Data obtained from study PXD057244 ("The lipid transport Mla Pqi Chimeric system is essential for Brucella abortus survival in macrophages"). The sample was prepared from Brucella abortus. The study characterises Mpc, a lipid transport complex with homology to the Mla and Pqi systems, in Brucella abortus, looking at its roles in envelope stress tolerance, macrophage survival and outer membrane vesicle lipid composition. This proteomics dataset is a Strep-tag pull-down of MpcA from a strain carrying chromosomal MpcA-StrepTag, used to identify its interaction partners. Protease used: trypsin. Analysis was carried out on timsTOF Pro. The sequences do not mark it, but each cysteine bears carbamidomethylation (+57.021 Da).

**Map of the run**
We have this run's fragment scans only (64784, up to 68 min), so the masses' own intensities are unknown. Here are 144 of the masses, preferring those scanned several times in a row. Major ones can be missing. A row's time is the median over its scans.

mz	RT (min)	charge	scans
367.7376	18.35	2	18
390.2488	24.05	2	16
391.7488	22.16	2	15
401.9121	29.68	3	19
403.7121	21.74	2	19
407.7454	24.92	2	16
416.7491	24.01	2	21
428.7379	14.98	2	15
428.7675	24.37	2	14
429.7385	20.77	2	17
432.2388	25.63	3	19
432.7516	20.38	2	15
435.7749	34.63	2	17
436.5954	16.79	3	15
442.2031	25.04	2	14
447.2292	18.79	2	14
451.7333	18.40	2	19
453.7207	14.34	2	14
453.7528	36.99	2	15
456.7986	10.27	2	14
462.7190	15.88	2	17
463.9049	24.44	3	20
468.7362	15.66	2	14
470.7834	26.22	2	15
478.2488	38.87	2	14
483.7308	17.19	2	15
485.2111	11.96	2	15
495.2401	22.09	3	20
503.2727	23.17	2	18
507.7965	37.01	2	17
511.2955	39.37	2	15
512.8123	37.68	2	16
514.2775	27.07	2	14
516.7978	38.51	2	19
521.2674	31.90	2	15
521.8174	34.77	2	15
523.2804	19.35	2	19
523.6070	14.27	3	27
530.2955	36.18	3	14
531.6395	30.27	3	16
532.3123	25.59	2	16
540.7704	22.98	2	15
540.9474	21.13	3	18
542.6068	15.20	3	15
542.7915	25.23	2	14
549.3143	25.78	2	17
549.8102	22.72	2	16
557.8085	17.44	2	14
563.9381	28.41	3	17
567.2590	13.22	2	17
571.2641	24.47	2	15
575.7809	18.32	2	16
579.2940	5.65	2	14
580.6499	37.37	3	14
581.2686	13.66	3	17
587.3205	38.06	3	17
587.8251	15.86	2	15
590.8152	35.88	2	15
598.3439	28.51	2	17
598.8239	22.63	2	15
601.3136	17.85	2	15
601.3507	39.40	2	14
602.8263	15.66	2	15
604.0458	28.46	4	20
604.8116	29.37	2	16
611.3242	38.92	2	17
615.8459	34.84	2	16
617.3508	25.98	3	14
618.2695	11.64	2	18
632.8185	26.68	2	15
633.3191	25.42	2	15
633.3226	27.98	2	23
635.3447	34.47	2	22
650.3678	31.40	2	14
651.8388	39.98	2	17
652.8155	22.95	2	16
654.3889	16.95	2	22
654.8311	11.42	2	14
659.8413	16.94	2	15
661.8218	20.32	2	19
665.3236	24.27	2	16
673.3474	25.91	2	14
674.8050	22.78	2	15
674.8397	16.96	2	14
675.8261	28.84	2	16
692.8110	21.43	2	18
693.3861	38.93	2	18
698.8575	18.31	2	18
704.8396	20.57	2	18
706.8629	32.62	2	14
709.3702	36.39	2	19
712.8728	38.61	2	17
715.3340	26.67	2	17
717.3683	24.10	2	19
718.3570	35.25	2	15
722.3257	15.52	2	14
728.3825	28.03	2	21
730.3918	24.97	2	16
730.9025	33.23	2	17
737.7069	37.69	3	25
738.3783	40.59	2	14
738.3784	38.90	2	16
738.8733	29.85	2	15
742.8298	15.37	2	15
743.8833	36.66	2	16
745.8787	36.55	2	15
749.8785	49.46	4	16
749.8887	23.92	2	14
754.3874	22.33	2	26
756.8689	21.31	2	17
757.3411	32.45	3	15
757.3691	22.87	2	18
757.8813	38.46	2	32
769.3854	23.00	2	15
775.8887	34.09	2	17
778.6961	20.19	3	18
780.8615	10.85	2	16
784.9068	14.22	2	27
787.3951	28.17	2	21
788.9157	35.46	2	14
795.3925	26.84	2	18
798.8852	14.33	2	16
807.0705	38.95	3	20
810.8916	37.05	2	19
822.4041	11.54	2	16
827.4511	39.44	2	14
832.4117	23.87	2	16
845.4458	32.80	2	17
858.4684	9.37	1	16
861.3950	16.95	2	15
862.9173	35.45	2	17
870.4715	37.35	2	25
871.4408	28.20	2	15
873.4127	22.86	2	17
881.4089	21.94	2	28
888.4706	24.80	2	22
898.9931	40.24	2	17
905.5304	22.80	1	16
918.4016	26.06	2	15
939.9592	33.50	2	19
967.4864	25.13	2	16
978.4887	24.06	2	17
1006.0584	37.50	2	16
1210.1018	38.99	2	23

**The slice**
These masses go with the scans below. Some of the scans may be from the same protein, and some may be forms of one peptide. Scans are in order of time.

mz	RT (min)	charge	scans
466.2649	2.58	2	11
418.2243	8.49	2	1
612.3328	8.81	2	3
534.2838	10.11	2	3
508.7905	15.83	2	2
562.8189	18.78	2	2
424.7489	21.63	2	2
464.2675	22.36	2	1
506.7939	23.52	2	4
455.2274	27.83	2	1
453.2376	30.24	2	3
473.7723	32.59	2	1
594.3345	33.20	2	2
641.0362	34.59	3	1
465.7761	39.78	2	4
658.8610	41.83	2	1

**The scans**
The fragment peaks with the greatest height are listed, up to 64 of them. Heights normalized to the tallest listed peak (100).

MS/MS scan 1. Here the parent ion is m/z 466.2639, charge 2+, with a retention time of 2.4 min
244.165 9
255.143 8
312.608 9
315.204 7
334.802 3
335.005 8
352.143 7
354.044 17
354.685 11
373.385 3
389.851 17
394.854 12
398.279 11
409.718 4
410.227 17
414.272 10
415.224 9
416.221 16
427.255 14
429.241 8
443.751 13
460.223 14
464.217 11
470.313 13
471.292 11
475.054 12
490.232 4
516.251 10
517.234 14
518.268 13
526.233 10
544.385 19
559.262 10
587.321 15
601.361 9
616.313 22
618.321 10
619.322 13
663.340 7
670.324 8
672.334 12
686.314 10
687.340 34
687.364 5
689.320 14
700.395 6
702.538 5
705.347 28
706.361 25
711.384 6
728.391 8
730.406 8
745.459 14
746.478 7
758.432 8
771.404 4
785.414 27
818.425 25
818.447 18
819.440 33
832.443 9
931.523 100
Peak labels:
| m/z | ion |
|---|---|
| 409.718 | y(7)^2+ |
| 470.313 | b(4) |
| 618.321 | y(5) |
| 687.340 | y(6)-H2O |
| 700.395 | a(6) |
| 705.347 | y(6) |
| 728.391 | b(6) |
| 785.414 | b(7) |
| 818.447 | y(7) |
| 931.523 | precursor |
Putative IDs:
#1 LLSREEGK | 0.99
Protein: Aldehyde dehydrogenase family protein (BruAb1_0205, Q57FH0)

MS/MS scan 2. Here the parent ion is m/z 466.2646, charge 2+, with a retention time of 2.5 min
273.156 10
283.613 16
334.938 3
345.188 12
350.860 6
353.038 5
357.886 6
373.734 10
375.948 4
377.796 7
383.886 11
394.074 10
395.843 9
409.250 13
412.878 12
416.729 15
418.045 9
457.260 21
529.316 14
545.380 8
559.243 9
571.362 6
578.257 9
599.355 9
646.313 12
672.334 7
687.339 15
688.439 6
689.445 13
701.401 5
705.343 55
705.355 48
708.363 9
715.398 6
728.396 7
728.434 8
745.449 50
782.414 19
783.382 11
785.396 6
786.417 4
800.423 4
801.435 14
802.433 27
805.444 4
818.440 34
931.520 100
Same precursor as scan 1 and at about the same time. Recurring here: scan 1's b(6), y(6) and y(7).
Peak labels:
| m/z | ion |
|---|---|
| 457.260 | precursor-H2O^2+ |
| 599.355 | b(5) |
| 687.339 | y(6)-H2O |
| 705.355 | y(6) |
| 728.396 | b(6) |
| 800.423 | y(7)-H2O |
| 818.440 | y(7) |
| 931.520 | precursor |
Putative IDs:
#1 LLSREEGK | 0.95
Protein: Aldehyde dehydrogenase family protein (BruAb1_0205, Q57FH0)

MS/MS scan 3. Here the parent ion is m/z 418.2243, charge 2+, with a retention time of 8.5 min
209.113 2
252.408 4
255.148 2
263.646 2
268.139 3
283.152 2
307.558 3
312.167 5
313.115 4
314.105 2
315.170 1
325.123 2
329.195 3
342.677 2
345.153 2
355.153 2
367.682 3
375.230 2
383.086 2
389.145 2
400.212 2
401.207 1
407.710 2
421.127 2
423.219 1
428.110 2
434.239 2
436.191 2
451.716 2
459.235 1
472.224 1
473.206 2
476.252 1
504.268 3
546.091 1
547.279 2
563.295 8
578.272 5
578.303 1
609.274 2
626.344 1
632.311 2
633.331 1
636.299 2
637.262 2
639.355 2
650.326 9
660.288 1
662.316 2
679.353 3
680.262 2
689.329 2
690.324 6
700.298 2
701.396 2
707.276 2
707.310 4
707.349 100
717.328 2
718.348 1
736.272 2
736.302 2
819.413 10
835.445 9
Peak labels:
| m/z | ion |
|---|---|
| 255.148 | b(3)-H2O |
| 312.167 | y(3)-NH3 |
| 329.195 | y(3) |
| 459.235 | y(4)-NH3 |
| 563.295 | y(5) |
| 632.311 | y(6)-H2O |
| 650.326 | y(6) |
| 689.329 | y(7)-H2O |
| 690.324 | y(7)-NH3 |
| 707.349 | y(7) |
| 835.445 | precursor |
Putative IDs:
#1 KGSSFGPR | 0.99
Protein: Aldehyde dehydrogenase family protein (BruAb1_0205, Q57FH0)

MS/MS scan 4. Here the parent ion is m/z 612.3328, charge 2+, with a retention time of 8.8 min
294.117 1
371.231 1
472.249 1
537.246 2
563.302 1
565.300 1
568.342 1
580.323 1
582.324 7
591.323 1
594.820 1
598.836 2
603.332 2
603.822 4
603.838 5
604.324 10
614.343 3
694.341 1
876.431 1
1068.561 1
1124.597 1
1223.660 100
Peak labels:
| m/z | ion |
|---|---|
| 565.300 | y(4)-NH3 |
| 582.324 | y(4) |
| 603.332 | precursor-H2O^2+ |
| 603.822 | precursor-NH3^2+ |
| 694.341 | y(5)-NH3 |
| 876.431 | b(9)-NH3 |
| 1124.597 | y(10) |
| 1223.660 | precursor |
Putative IDs:
#1 VAAASIEHNRR | 0.60
Protein: Aldehyde dehydrogenase family protein (BruAb1_0205, Q57FH0), if the peptide is right

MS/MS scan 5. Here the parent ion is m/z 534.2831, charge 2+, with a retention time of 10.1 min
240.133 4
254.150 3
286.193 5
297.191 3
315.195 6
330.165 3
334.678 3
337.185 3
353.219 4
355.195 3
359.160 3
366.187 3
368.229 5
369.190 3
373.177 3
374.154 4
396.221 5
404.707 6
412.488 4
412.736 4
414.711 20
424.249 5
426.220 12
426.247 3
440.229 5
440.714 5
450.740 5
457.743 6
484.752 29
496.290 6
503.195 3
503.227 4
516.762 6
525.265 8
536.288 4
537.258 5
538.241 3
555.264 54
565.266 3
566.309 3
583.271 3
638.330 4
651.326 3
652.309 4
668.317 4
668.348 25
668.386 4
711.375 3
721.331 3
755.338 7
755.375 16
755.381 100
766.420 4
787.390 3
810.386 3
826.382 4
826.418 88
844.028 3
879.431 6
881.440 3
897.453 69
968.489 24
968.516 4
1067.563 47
Peak labels:
| m/z | ion |
|---|---|
| 330.165 | internal SIE |
| 334.678 | y(5)^2+ |
| 369.190 | y(6)-H2O^2+ |
| 404.707 | y(7)-H2O^2+ |
| 426.220 | y(3) |
| 440.229 | y(8)-H2O^2+ |
| 440.714 | y(8)-NH3^2+ |
| 484.752 | y(9)^2+ |
| 537.258 | y(4)-H2O |
| 538.241 | y(4)-NH3 |
| 555.264 | y(4) |
| 651.326 | y(5)-NH3 |
| 668.348 | y(5) |
| 755.381 | y(6) |
| 826.418 | y(7) |
| 897.453 | y(8) |
| 968.489 | y(9) |
| 1067.563 | precursor |
Putative IDs:
#1 VAAASIEHNR | 0.99
Protein: Aldehyde dehydrogenase family protein (BruAb1_0205, Q57FH0)

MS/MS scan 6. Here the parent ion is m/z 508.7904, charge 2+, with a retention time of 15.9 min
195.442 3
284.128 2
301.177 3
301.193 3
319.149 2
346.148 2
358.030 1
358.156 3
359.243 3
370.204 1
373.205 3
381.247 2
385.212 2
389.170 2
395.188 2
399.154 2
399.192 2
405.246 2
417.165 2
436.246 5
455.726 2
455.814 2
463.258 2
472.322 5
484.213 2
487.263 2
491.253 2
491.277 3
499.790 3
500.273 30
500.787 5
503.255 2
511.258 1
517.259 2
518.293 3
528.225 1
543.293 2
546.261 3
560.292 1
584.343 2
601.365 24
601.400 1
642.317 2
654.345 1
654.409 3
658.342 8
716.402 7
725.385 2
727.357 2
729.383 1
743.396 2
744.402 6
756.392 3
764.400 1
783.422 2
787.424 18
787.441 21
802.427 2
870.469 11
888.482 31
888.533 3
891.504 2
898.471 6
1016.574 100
Peak labels:
| m/z | ion |
|---|---|
| 359.243 | y(3) |
| 385.212 | y(7)-H2O^2+ |
| 399.192 | b(4)-NH3 |
| 417.165 | internal TADE |
| 472.322 | y(4) |
| 499.790 | precursor-H2O^2+ |
| 500.273 | precursor-NH3^2+ |
| 528.225 | b(5)-NH3 |
| 584.343 | y(5)-NH3 |
| 601.365 | y(5) |
| 658.342 | b(6) |
| 716.402 | y(6) |
| 787.424 | y(7) |
| 870.469 | y(8)-H2O |
| 888.482 | y(8) |
| 1016.574 | precursor |
Putative IDs:
#1 KTADEILAR | 0.99
Protein: Aldehyde dehydrogenase family protein (BruAb1_0205, Q57FH0)

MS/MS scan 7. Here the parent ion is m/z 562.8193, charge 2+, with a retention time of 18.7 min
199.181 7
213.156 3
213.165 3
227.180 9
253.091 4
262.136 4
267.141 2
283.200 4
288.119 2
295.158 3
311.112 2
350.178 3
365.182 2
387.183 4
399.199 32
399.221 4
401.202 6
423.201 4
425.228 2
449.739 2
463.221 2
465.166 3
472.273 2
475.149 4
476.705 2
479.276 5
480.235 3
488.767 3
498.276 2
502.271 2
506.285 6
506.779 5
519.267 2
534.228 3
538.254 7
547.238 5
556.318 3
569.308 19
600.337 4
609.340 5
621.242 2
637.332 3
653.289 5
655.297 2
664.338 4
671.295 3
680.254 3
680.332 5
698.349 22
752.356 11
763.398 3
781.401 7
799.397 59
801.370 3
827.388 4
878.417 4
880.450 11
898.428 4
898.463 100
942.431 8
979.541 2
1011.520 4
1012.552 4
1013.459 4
Peak labels:
| m/z | ion |
|---|---|
| 199.181 | a(2) |
| 262.136 | y(2) |
| 288.119 | internal TEG |
| 399.199 | y(3) |
| 401.202 | internal TEGI |
| 423.201 | internal GIHD |
| 449.739 | y(8)^2+ |
| 506.285 | y(9)^2+ |
| 569.308 | y(5) |
| 680.332 | y(6)-H2O |
| 698.349 | y(6) |
| 799.397 | y(7) |
| 880.450 | y(8)-H2O |
| 898.463 | y(8) |
Putative IDs:
#1 IIVTEGIHDK | 0.99
Protein: Aldehyde dehydrogenase family protein (BruAb1_0205, Q57FH0)

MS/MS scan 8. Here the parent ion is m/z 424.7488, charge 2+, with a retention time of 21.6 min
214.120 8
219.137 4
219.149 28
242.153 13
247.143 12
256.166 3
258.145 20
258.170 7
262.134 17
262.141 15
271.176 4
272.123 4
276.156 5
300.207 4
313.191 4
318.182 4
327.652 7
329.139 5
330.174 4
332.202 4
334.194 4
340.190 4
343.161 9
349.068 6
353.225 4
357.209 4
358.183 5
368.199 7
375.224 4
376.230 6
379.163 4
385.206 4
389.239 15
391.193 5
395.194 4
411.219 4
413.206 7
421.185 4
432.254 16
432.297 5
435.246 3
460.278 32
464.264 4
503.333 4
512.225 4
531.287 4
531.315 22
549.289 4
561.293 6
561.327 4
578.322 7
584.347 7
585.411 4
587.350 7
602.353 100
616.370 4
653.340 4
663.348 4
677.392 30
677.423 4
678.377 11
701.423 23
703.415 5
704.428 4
Peak labels:
| m/z | ion |
|---|---|
| 214.120 | internal AAA |
| 219.149 | a(2) |
| 242.153 | internal VAA |
| 247.143 | b(2) |
| 256.166 | internal AAI |
| 258.145 | y(2)-H2O |
| 276.156 | y(2) |
| 318.182 | b(3) |
| 385.206 | internal AAIE |
| 389.239 | y(3) |
| 460.278 | y(4) |
| 531.315 | y(5) |
| 584.347 | y(6)-H2O |
| 602.353 | y(6) |
| 701.423 | y(7) |
Putative IDs:
#1 FVAAAIEK | 0.99
Protein: Aldehyde dehydrogenase family protein (BruAb1_0205, Q57FH0)

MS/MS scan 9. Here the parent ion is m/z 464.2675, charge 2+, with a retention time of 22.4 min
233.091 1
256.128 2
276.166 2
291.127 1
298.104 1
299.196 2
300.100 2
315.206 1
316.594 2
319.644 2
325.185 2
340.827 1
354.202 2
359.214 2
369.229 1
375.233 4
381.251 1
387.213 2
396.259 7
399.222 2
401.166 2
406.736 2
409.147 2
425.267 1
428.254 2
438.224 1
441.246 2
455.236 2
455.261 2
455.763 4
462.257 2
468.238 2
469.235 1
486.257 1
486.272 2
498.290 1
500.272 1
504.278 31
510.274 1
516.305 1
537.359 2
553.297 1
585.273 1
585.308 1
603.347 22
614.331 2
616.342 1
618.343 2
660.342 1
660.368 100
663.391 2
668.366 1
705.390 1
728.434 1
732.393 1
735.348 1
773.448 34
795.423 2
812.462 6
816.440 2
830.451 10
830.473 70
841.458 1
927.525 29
Peak labels:
| m/z | ion |
|---|---|
| 276.166 | y(2) |
| 325.185 | b(4) |
| 375.233 | y(3) |
| 399.222 | internal IGVE |
| 406.736 | y(8)-H2O^2+ |
| 455.261 | precursor-H2O^2+ |
| 486.272 | y(4)-H2O |
| 504.278 | y(4) |
| 553.297 | b(6) |
| 603.347 | y(5) |
| 660.368 | y(6) |
| 773.448 | y(7) |
| 812.462 | y(8)-H2O |
| 830.473 | y(8) |
| 927.525 | precursor |
Putative IDs:
#1 PGIGVEVTR | 0.99
Protein: Aldehyde dehydrogenase family protein (BruAb1_0205, Q57FH0)

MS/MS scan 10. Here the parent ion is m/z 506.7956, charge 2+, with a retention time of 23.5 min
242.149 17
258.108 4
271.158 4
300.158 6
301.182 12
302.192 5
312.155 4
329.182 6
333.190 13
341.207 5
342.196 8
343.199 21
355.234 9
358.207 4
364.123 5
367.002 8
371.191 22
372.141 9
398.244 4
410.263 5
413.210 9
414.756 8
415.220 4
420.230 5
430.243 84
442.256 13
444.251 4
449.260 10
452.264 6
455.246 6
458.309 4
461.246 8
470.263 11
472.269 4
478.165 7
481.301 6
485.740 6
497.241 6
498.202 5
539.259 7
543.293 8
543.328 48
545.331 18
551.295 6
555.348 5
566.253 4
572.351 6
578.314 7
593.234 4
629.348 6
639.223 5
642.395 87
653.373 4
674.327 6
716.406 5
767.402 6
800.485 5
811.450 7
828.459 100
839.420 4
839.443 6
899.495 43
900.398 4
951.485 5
Peak labels:
| m/z | ion |
|---|---|
| 242.149 | b(3) |
| 258.108 | internal AGE |
| 333.190 | y(3) |
| 343.199 | a(4) |
| 371.191 | b(4) |
| 413.210 | y(4)-NH3 |
| 430.243 | y(4) |
| 470.263 | b(5) |
| 543.328 | y(5) |
| 642.395 | y(6) |
| 828.459 | y(8) |
| 899.495 | y(9) |
Putative IDs:
#1 LAGEVLPSAR | 0.99
Protein: Aldehyde dehydrogenase family protein (BruAb1_0205, Q57FH0)

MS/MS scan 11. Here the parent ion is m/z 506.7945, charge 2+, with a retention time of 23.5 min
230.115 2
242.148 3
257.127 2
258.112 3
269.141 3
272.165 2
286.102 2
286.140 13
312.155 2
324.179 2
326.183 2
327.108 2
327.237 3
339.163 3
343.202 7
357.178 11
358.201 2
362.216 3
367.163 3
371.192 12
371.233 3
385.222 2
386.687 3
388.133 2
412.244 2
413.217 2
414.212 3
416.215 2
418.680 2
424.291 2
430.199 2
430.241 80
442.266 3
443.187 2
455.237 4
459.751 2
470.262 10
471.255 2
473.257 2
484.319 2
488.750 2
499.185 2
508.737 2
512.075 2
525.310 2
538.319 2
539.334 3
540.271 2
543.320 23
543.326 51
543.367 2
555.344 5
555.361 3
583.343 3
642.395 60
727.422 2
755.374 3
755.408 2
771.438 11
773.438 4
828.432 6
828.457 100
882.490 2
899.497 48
Same precursor as scan 10 and at about the same time. The peaks in common include that scan's b(3), b(4), b(5), y(4), y(5), y(6), y(8) and y(9).
Peak labels:
| m/z | ion |
|---|---|
| 242.148 | b(3) |
| 272.165 | y(5)^2+ |
| 286.140 | internal GEV |
| 357.178 | internal AGEV |
| 371.192 | b(4) |
| 413.217 | y(4)-NH3 |
| 430.241 | y(4) |
| 442.266 | a(5) |
| 470.262 | b(5) |
| 525.310 | y(5)-H2O |
| 543.326 | y(5) |
| 583.343 | b(6) |
| 642.395 | y(6) |
| 771.438 | y(7) |
| 828.457 | y(8) |
| 899.497 | y(9) |
Putative IDs:
#1 LAGEVLPSAR | 0.99
Protein: Aldehyde dehydrogenase family protein (BruAb1_0205, Q57FH0)

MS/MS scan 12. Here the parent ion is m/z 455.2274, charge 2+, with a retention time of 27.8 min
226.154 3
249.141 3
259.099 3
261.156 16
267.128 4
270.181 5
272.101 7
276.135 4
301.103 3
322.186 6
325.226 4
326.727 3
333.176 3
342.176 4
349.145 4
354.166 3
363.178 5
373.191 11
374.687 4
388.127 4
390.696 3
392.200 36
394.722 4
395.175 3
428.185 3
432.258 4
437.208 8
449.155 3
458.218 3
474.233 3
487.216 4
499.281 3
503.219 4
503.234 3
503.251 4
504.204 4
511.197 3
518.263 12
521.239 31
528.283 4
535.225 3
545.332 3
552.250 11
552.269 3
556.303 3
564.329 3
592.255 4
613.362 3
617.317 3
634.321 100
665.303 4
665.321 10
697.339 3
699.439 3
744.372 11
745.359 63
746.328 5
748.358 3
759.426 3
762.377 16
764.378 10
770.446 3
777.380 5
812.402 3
Peak labels:
| m/z | ion |
|---|---|
| 261.156 | y(3) |
| 276.135 | b(2) |
| 392.200 | y(4) |
| 503.234 | y(5)-H2O |
| 504.204 | y(5)-NH3 |
| 518.263 | b(4) |
| 521.239 | y(5) |
| 634.321 | y(6) |
| 744.372 | y(7)-H2O |
| 745.359 | y(7)-NH3 |
| 746.328 | b(7)-NH3 |
| 762.377 | y(7) |
Putative IDs:
#1 FQLEMGGK | 0.99
Protein: Aldehyde dehydrogenase family protein (BruAb1_0205, Q57FH0)

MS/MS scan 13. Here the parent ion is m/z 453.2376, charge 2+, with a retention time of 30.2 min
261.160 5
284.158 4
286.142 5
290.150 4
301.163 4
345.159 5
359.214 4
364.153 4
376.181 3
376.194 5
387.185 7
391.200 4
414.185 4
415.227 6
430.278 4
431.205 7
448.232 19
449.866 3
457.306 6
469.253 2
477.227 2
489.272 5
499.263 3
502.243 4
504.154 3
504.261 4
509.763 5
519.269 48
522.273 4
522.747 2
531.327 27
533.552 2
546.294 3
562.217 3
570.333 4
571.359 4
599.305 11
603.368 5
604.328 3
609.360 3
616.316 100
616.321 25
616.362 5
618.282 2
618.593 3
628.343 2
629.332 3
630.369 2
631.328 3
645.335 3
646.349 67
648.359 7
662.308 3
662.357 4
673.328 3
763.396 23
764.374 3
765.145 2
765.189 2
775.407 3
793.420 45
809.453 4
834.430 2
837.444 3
Peak labels:
| m/z | ion |
|---|---|
| 290.150 | b(3) |
| 345.159 | internal AWS |
| 431.205 | y(3)-NH3 |
| 448.232 | y(3) |
| 502.243 | y(4)-NH3 |
| 519.269 | y(4) |
| 616.321 | y(5) |
| 763.396 | y(6) |
| 834.430 | y(7) |
Putative IDs:
#1 AAFPAWSR | 0.99
Protein: Aldehyde dehydrogenase family protein (BruAb1_0205, Q57FH0)
Apparently also in the isolation window: LFDTLAAR (2+, m/z 453.76): b(2) 261.160, y(4) 430.278, y(5) 531.327, y(6) 646.349, y(7) 793.420

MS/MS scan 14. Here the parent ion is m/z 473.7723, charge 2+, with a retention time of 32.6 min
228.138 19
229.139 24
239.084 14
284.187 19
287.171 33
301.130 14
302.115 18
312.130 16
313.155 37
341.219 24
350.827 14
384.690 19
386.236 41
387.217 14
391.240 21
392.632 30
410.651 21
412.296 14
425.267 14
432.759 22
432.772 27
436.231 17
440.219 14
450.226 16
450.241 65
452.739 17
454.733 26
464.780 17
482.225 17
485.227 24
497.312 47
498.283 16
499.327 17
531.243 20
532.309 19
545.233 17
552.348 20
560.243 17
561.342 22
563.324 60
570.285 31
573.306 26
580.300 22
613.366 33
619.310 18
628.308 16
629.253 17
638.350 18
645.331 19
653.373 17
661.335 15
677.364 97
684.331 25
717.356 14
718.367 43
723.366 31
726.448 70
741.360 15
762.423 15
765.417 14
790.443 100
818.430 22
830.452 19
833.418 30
Peak labels:
| m/z | ion |
|---|---|
| 287.171 | y(3)-CH4SO |
| 341.219 | internal LNL |
| 387.217 | y(7)-NH3^2+ |
| 450.241 | y(4) |
| 497.312 | b(5) |
| 499.327 | y(5)-CH4SO |
| 563.324 | y(5) |
| 613.366 | y(6)-CH4SO |
| 677.364 | y(6) |
| 726.448 | y(7)-CH4SO |
| 790.443 | y(7) |
Putative IDs:
#1 GVLNLVM[+15.9949]GK | 0.98
Protein: Aldehyde dehydrogenase family protein (BruAb1_0205, Q57FH0)

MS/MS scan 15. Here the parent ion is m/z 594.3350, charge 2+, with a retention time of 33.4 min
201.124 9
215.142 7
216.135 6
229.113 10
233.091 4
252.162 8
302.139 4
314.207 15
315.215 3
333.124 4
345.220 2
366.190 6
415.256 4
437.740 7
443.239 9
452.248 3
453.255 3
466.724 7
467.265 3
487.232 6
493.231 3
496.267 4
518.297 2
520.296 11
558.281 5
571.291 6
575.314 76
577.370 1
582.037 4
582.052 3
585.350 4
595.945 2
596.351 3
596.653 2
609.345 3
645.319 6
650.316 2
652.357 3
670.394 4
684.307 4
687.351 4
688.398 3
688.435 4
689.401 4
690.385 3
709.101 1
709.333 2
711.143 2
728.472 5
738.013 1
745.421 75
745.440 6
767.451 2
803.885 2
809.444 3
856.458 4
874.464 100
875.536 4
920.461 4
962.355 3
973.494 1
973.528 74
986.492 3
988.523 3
Peak labels:
| m/z | ion |
|---|---|
| 215.142 | b(2) |
| 314.207 | b(3) |
| 437.740 | y(8)^2+ |
| 518.297 | y(4) |
| 558.281 | y(5)-NH3 |
| 575.314 | y(5) |
| 652.357 | b(7)-H2O |
| 670.394 | y(6)-H2O |
| 688.398 | y(6) |
| 745.421 | y(7) |
| 856.458 | y(8)-H2O |
| 874.464 | y(8) |
| 973.528 | y(9) |
Putative IDs:
#1 TLVEGIGETIR | 0.99
Protein: Aldehyde dehydrogenase family protein (BruAb1_0205, Q57FH0)

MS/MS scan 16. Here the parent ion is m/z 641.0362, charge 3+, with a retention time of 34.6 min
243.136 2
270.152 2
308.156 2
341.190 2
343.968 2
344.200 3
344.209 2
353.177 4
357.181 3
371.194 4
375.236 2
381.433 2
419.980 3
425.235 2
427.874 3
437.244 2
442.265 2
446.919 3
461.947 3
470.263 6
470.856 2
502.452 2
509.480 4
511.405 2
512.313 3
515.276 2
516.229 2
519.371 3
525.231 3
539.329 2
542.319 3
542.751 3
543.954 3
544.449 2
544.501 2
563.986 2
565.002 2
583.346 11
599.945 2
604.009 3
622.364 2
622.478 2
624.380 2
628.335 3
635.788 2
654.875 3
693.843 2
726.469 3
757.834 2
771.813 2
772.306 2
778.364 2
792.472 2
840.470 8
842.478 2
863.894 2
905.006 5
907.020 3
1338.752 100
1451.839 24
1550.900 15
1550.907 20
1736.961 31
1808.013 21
Compared with scan 10, the neutral mass is about 908.51 Da heavier. Recurring here: scan 10's b(4) and b(5). Moved by the same mass: scan 10's y(4) to 1338.752 (y(13) here), y(5) to 1451.839 (y(14) here), y(6) to 1550.900 (y(15) here), y(8) to 1736.961 (y(17) here), y(9) to 1808.013 (y(18) here).
Peak labels:
| m/z | ion |
|---|---|
| 357.181 | internal AGEV |
| 371.194 | b(4) |
| 375.236 | y(3) |
| 442.265 | a(5) |
| 470.263 | b(5) |
| 542.319 | y(10)^2+ |
| 583.346 | b(6) |
| 622.364 | b(13)-H2O^2+ |
| 840.470 | y(16)^2+ |
| 1338.752 | y(13) |
| 1451.839 | y(14) |
| 1550.900 | y(15) |
| 1736.961 | y(17) |
| 1808.013 | y(18) |
Putative IDs:
#1 LAGEVLPSARPGIGVEVTR | 0.90
Protein: Aldehyde dehydrogenase family protein (BruAb1_0205, Q57FH0)

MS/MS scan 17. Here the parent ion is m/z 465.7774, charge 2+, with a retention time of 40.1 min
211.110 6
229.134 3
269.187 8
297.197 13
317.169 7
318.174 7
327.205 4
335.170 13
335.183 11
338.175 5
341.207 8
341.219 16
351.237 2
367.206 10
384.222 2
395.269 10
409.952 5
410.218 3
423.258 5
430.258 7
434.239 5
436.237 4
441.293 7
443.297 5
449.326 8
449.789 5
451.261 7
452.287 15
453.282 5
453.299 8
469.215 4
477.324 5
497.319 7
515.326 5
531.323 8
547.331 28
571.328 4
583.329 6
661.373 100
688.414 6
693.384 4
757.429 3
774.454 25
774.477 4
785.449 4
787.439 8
Compared with scan 14, this peptide measures about 15.99 Da lighter. Shifted by that mass: that scan's y(5) to 547.331, y(6) to 661.373, y(7) to 774.454.
Peak labels:
| m/z | ion |
|---|---|
| 335.170 | y(3) |
| 341.219 | internal LNL |
| 384.222 | b(4) |
| 434.239 | y(4) |
| 547.331 | y(5) |
| 661.373 | y(6) |
| 757.429 | y(7)-NH3 |
| 774.454 | y(7) |
Putative IDs:
#1 GVLNLVMGK | 0.99
Protein: Aldehyde dehydrogenase family protein (BruAb1_0205, Q57FH0)

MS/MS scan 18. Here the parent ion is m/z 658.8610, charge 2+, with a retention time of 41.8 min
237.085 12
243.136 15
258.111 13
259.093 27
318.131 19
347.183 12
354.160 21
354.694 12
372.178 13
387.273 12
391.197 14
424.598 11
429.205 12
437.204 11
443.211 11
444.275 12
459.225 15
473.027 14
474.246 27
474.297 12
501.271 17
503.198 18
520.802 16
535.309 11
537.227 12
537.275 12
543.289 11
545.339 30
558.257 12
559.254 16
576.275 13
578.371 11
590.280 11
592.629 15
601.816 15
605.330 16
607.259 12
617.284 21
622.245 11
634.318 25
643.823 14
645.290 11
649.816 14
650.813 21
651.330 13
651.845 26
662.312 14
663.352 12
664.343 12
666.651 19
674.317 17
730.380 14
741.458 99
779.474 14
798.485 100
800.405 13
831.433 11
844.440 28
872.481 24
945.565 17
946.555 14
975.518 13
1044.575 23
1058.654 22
Peak labels:
| m/z | ion |
|---|---|
| 259.093 | b(2) |
| 354.160 | b(3)-H2O |
| 372.178 | b(3) |
| 387.273 | y(3) |
| 474.297 | y(4) |
| 545.339 | y(5) |
| 558.257 | b(5)-H2O |
| 576.275 | b(5) |
| 741.458 | y(7) |
| 798.485 | y(8) |
| 945.565 | y(9) |
| 1058.654 | y(10) |
Putative IDs:
#1 EEIFGPVASVIR | 0.99
Protein: Aldehyde dehydrogenase family protein (BruAb1_0205, Q57FH0)

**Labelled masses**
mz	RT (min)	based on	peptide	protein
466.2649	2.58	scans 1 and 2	LLSREEGK	Aldehyde dehydrogenase family protein (Q57FH0)
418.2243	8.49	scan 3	KGSSFGPR	Aldehyde dehydrogenase family protein (Q57FH0)
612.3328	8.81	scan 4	VAAASIEHNRR (uncertain)	Aldehyde dehydrogenase family protein (Q57FH0), if the peptide is right
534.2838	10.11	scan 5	VAAASIEHNR	Aldehyde dehydrogenase family protein (Q57FH0)
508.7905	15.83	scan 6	KTADEILAR	Aldehyde dehydrogenase family protein (Q57FH0)
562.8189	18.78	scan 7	IIVTEGIHDK	Aldehyde dehydrogenase family protein (Q57FH0)
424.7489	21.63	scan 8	FVAAAIEK	Aldehyde dehydrogenase family protein (Q57FH0)
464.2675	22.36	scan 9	PGIGVEVTR	Aldehyde dehydrogenase family protein (Q57FH0)
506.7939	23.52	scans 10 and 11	LAGEVLPSAR	Aldehyde dehydrogenase family protein (Q57FH0)
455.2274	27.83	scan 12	FQLEMGGK	Aldehyde dehydrogenase family protein (Q57FH0)
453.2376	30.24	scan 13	AAFPAWSR	Aldehyde dehydrogenase family protein (Q57FH0)
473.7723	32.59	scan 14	GVLNLVM[+15.9949]GK	Aldehyde dehydrogenase family protein (Q57FH0)
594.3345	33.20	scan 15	TLVEGIGETIR	Aldehyde dehydrogenase family protein (Q57FH0)
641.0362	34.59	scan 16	LAGEVLPSARPGIGVEVTR	Aldehyde dehydrogenase family protein (Q57FH0)
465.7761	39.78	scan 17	GVLNLVMGK	Aldehyde dehydrogenase family protein (Q57FH0)
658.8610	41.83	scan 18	EEIFGPVASVIR	Aldehyde dehydrogenase family protein (Q57FH0)

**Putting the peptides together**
- Scans 1, 2, 3, 5, 6, 7, 8, 9, 10, 11, 12, 13, 14, 15, 16, 17 and 18: 14 peptides of Aldehyde dehydrogenase family protein (BruAb1_0205, Q57FH0). These scans cover residues 50-57, 69-77, 84-102, 117-135, 195-203, 232-241, 243-250, 286-303, 378-389 and 450-457 of its 477 residues. Scan 4 may belong here too.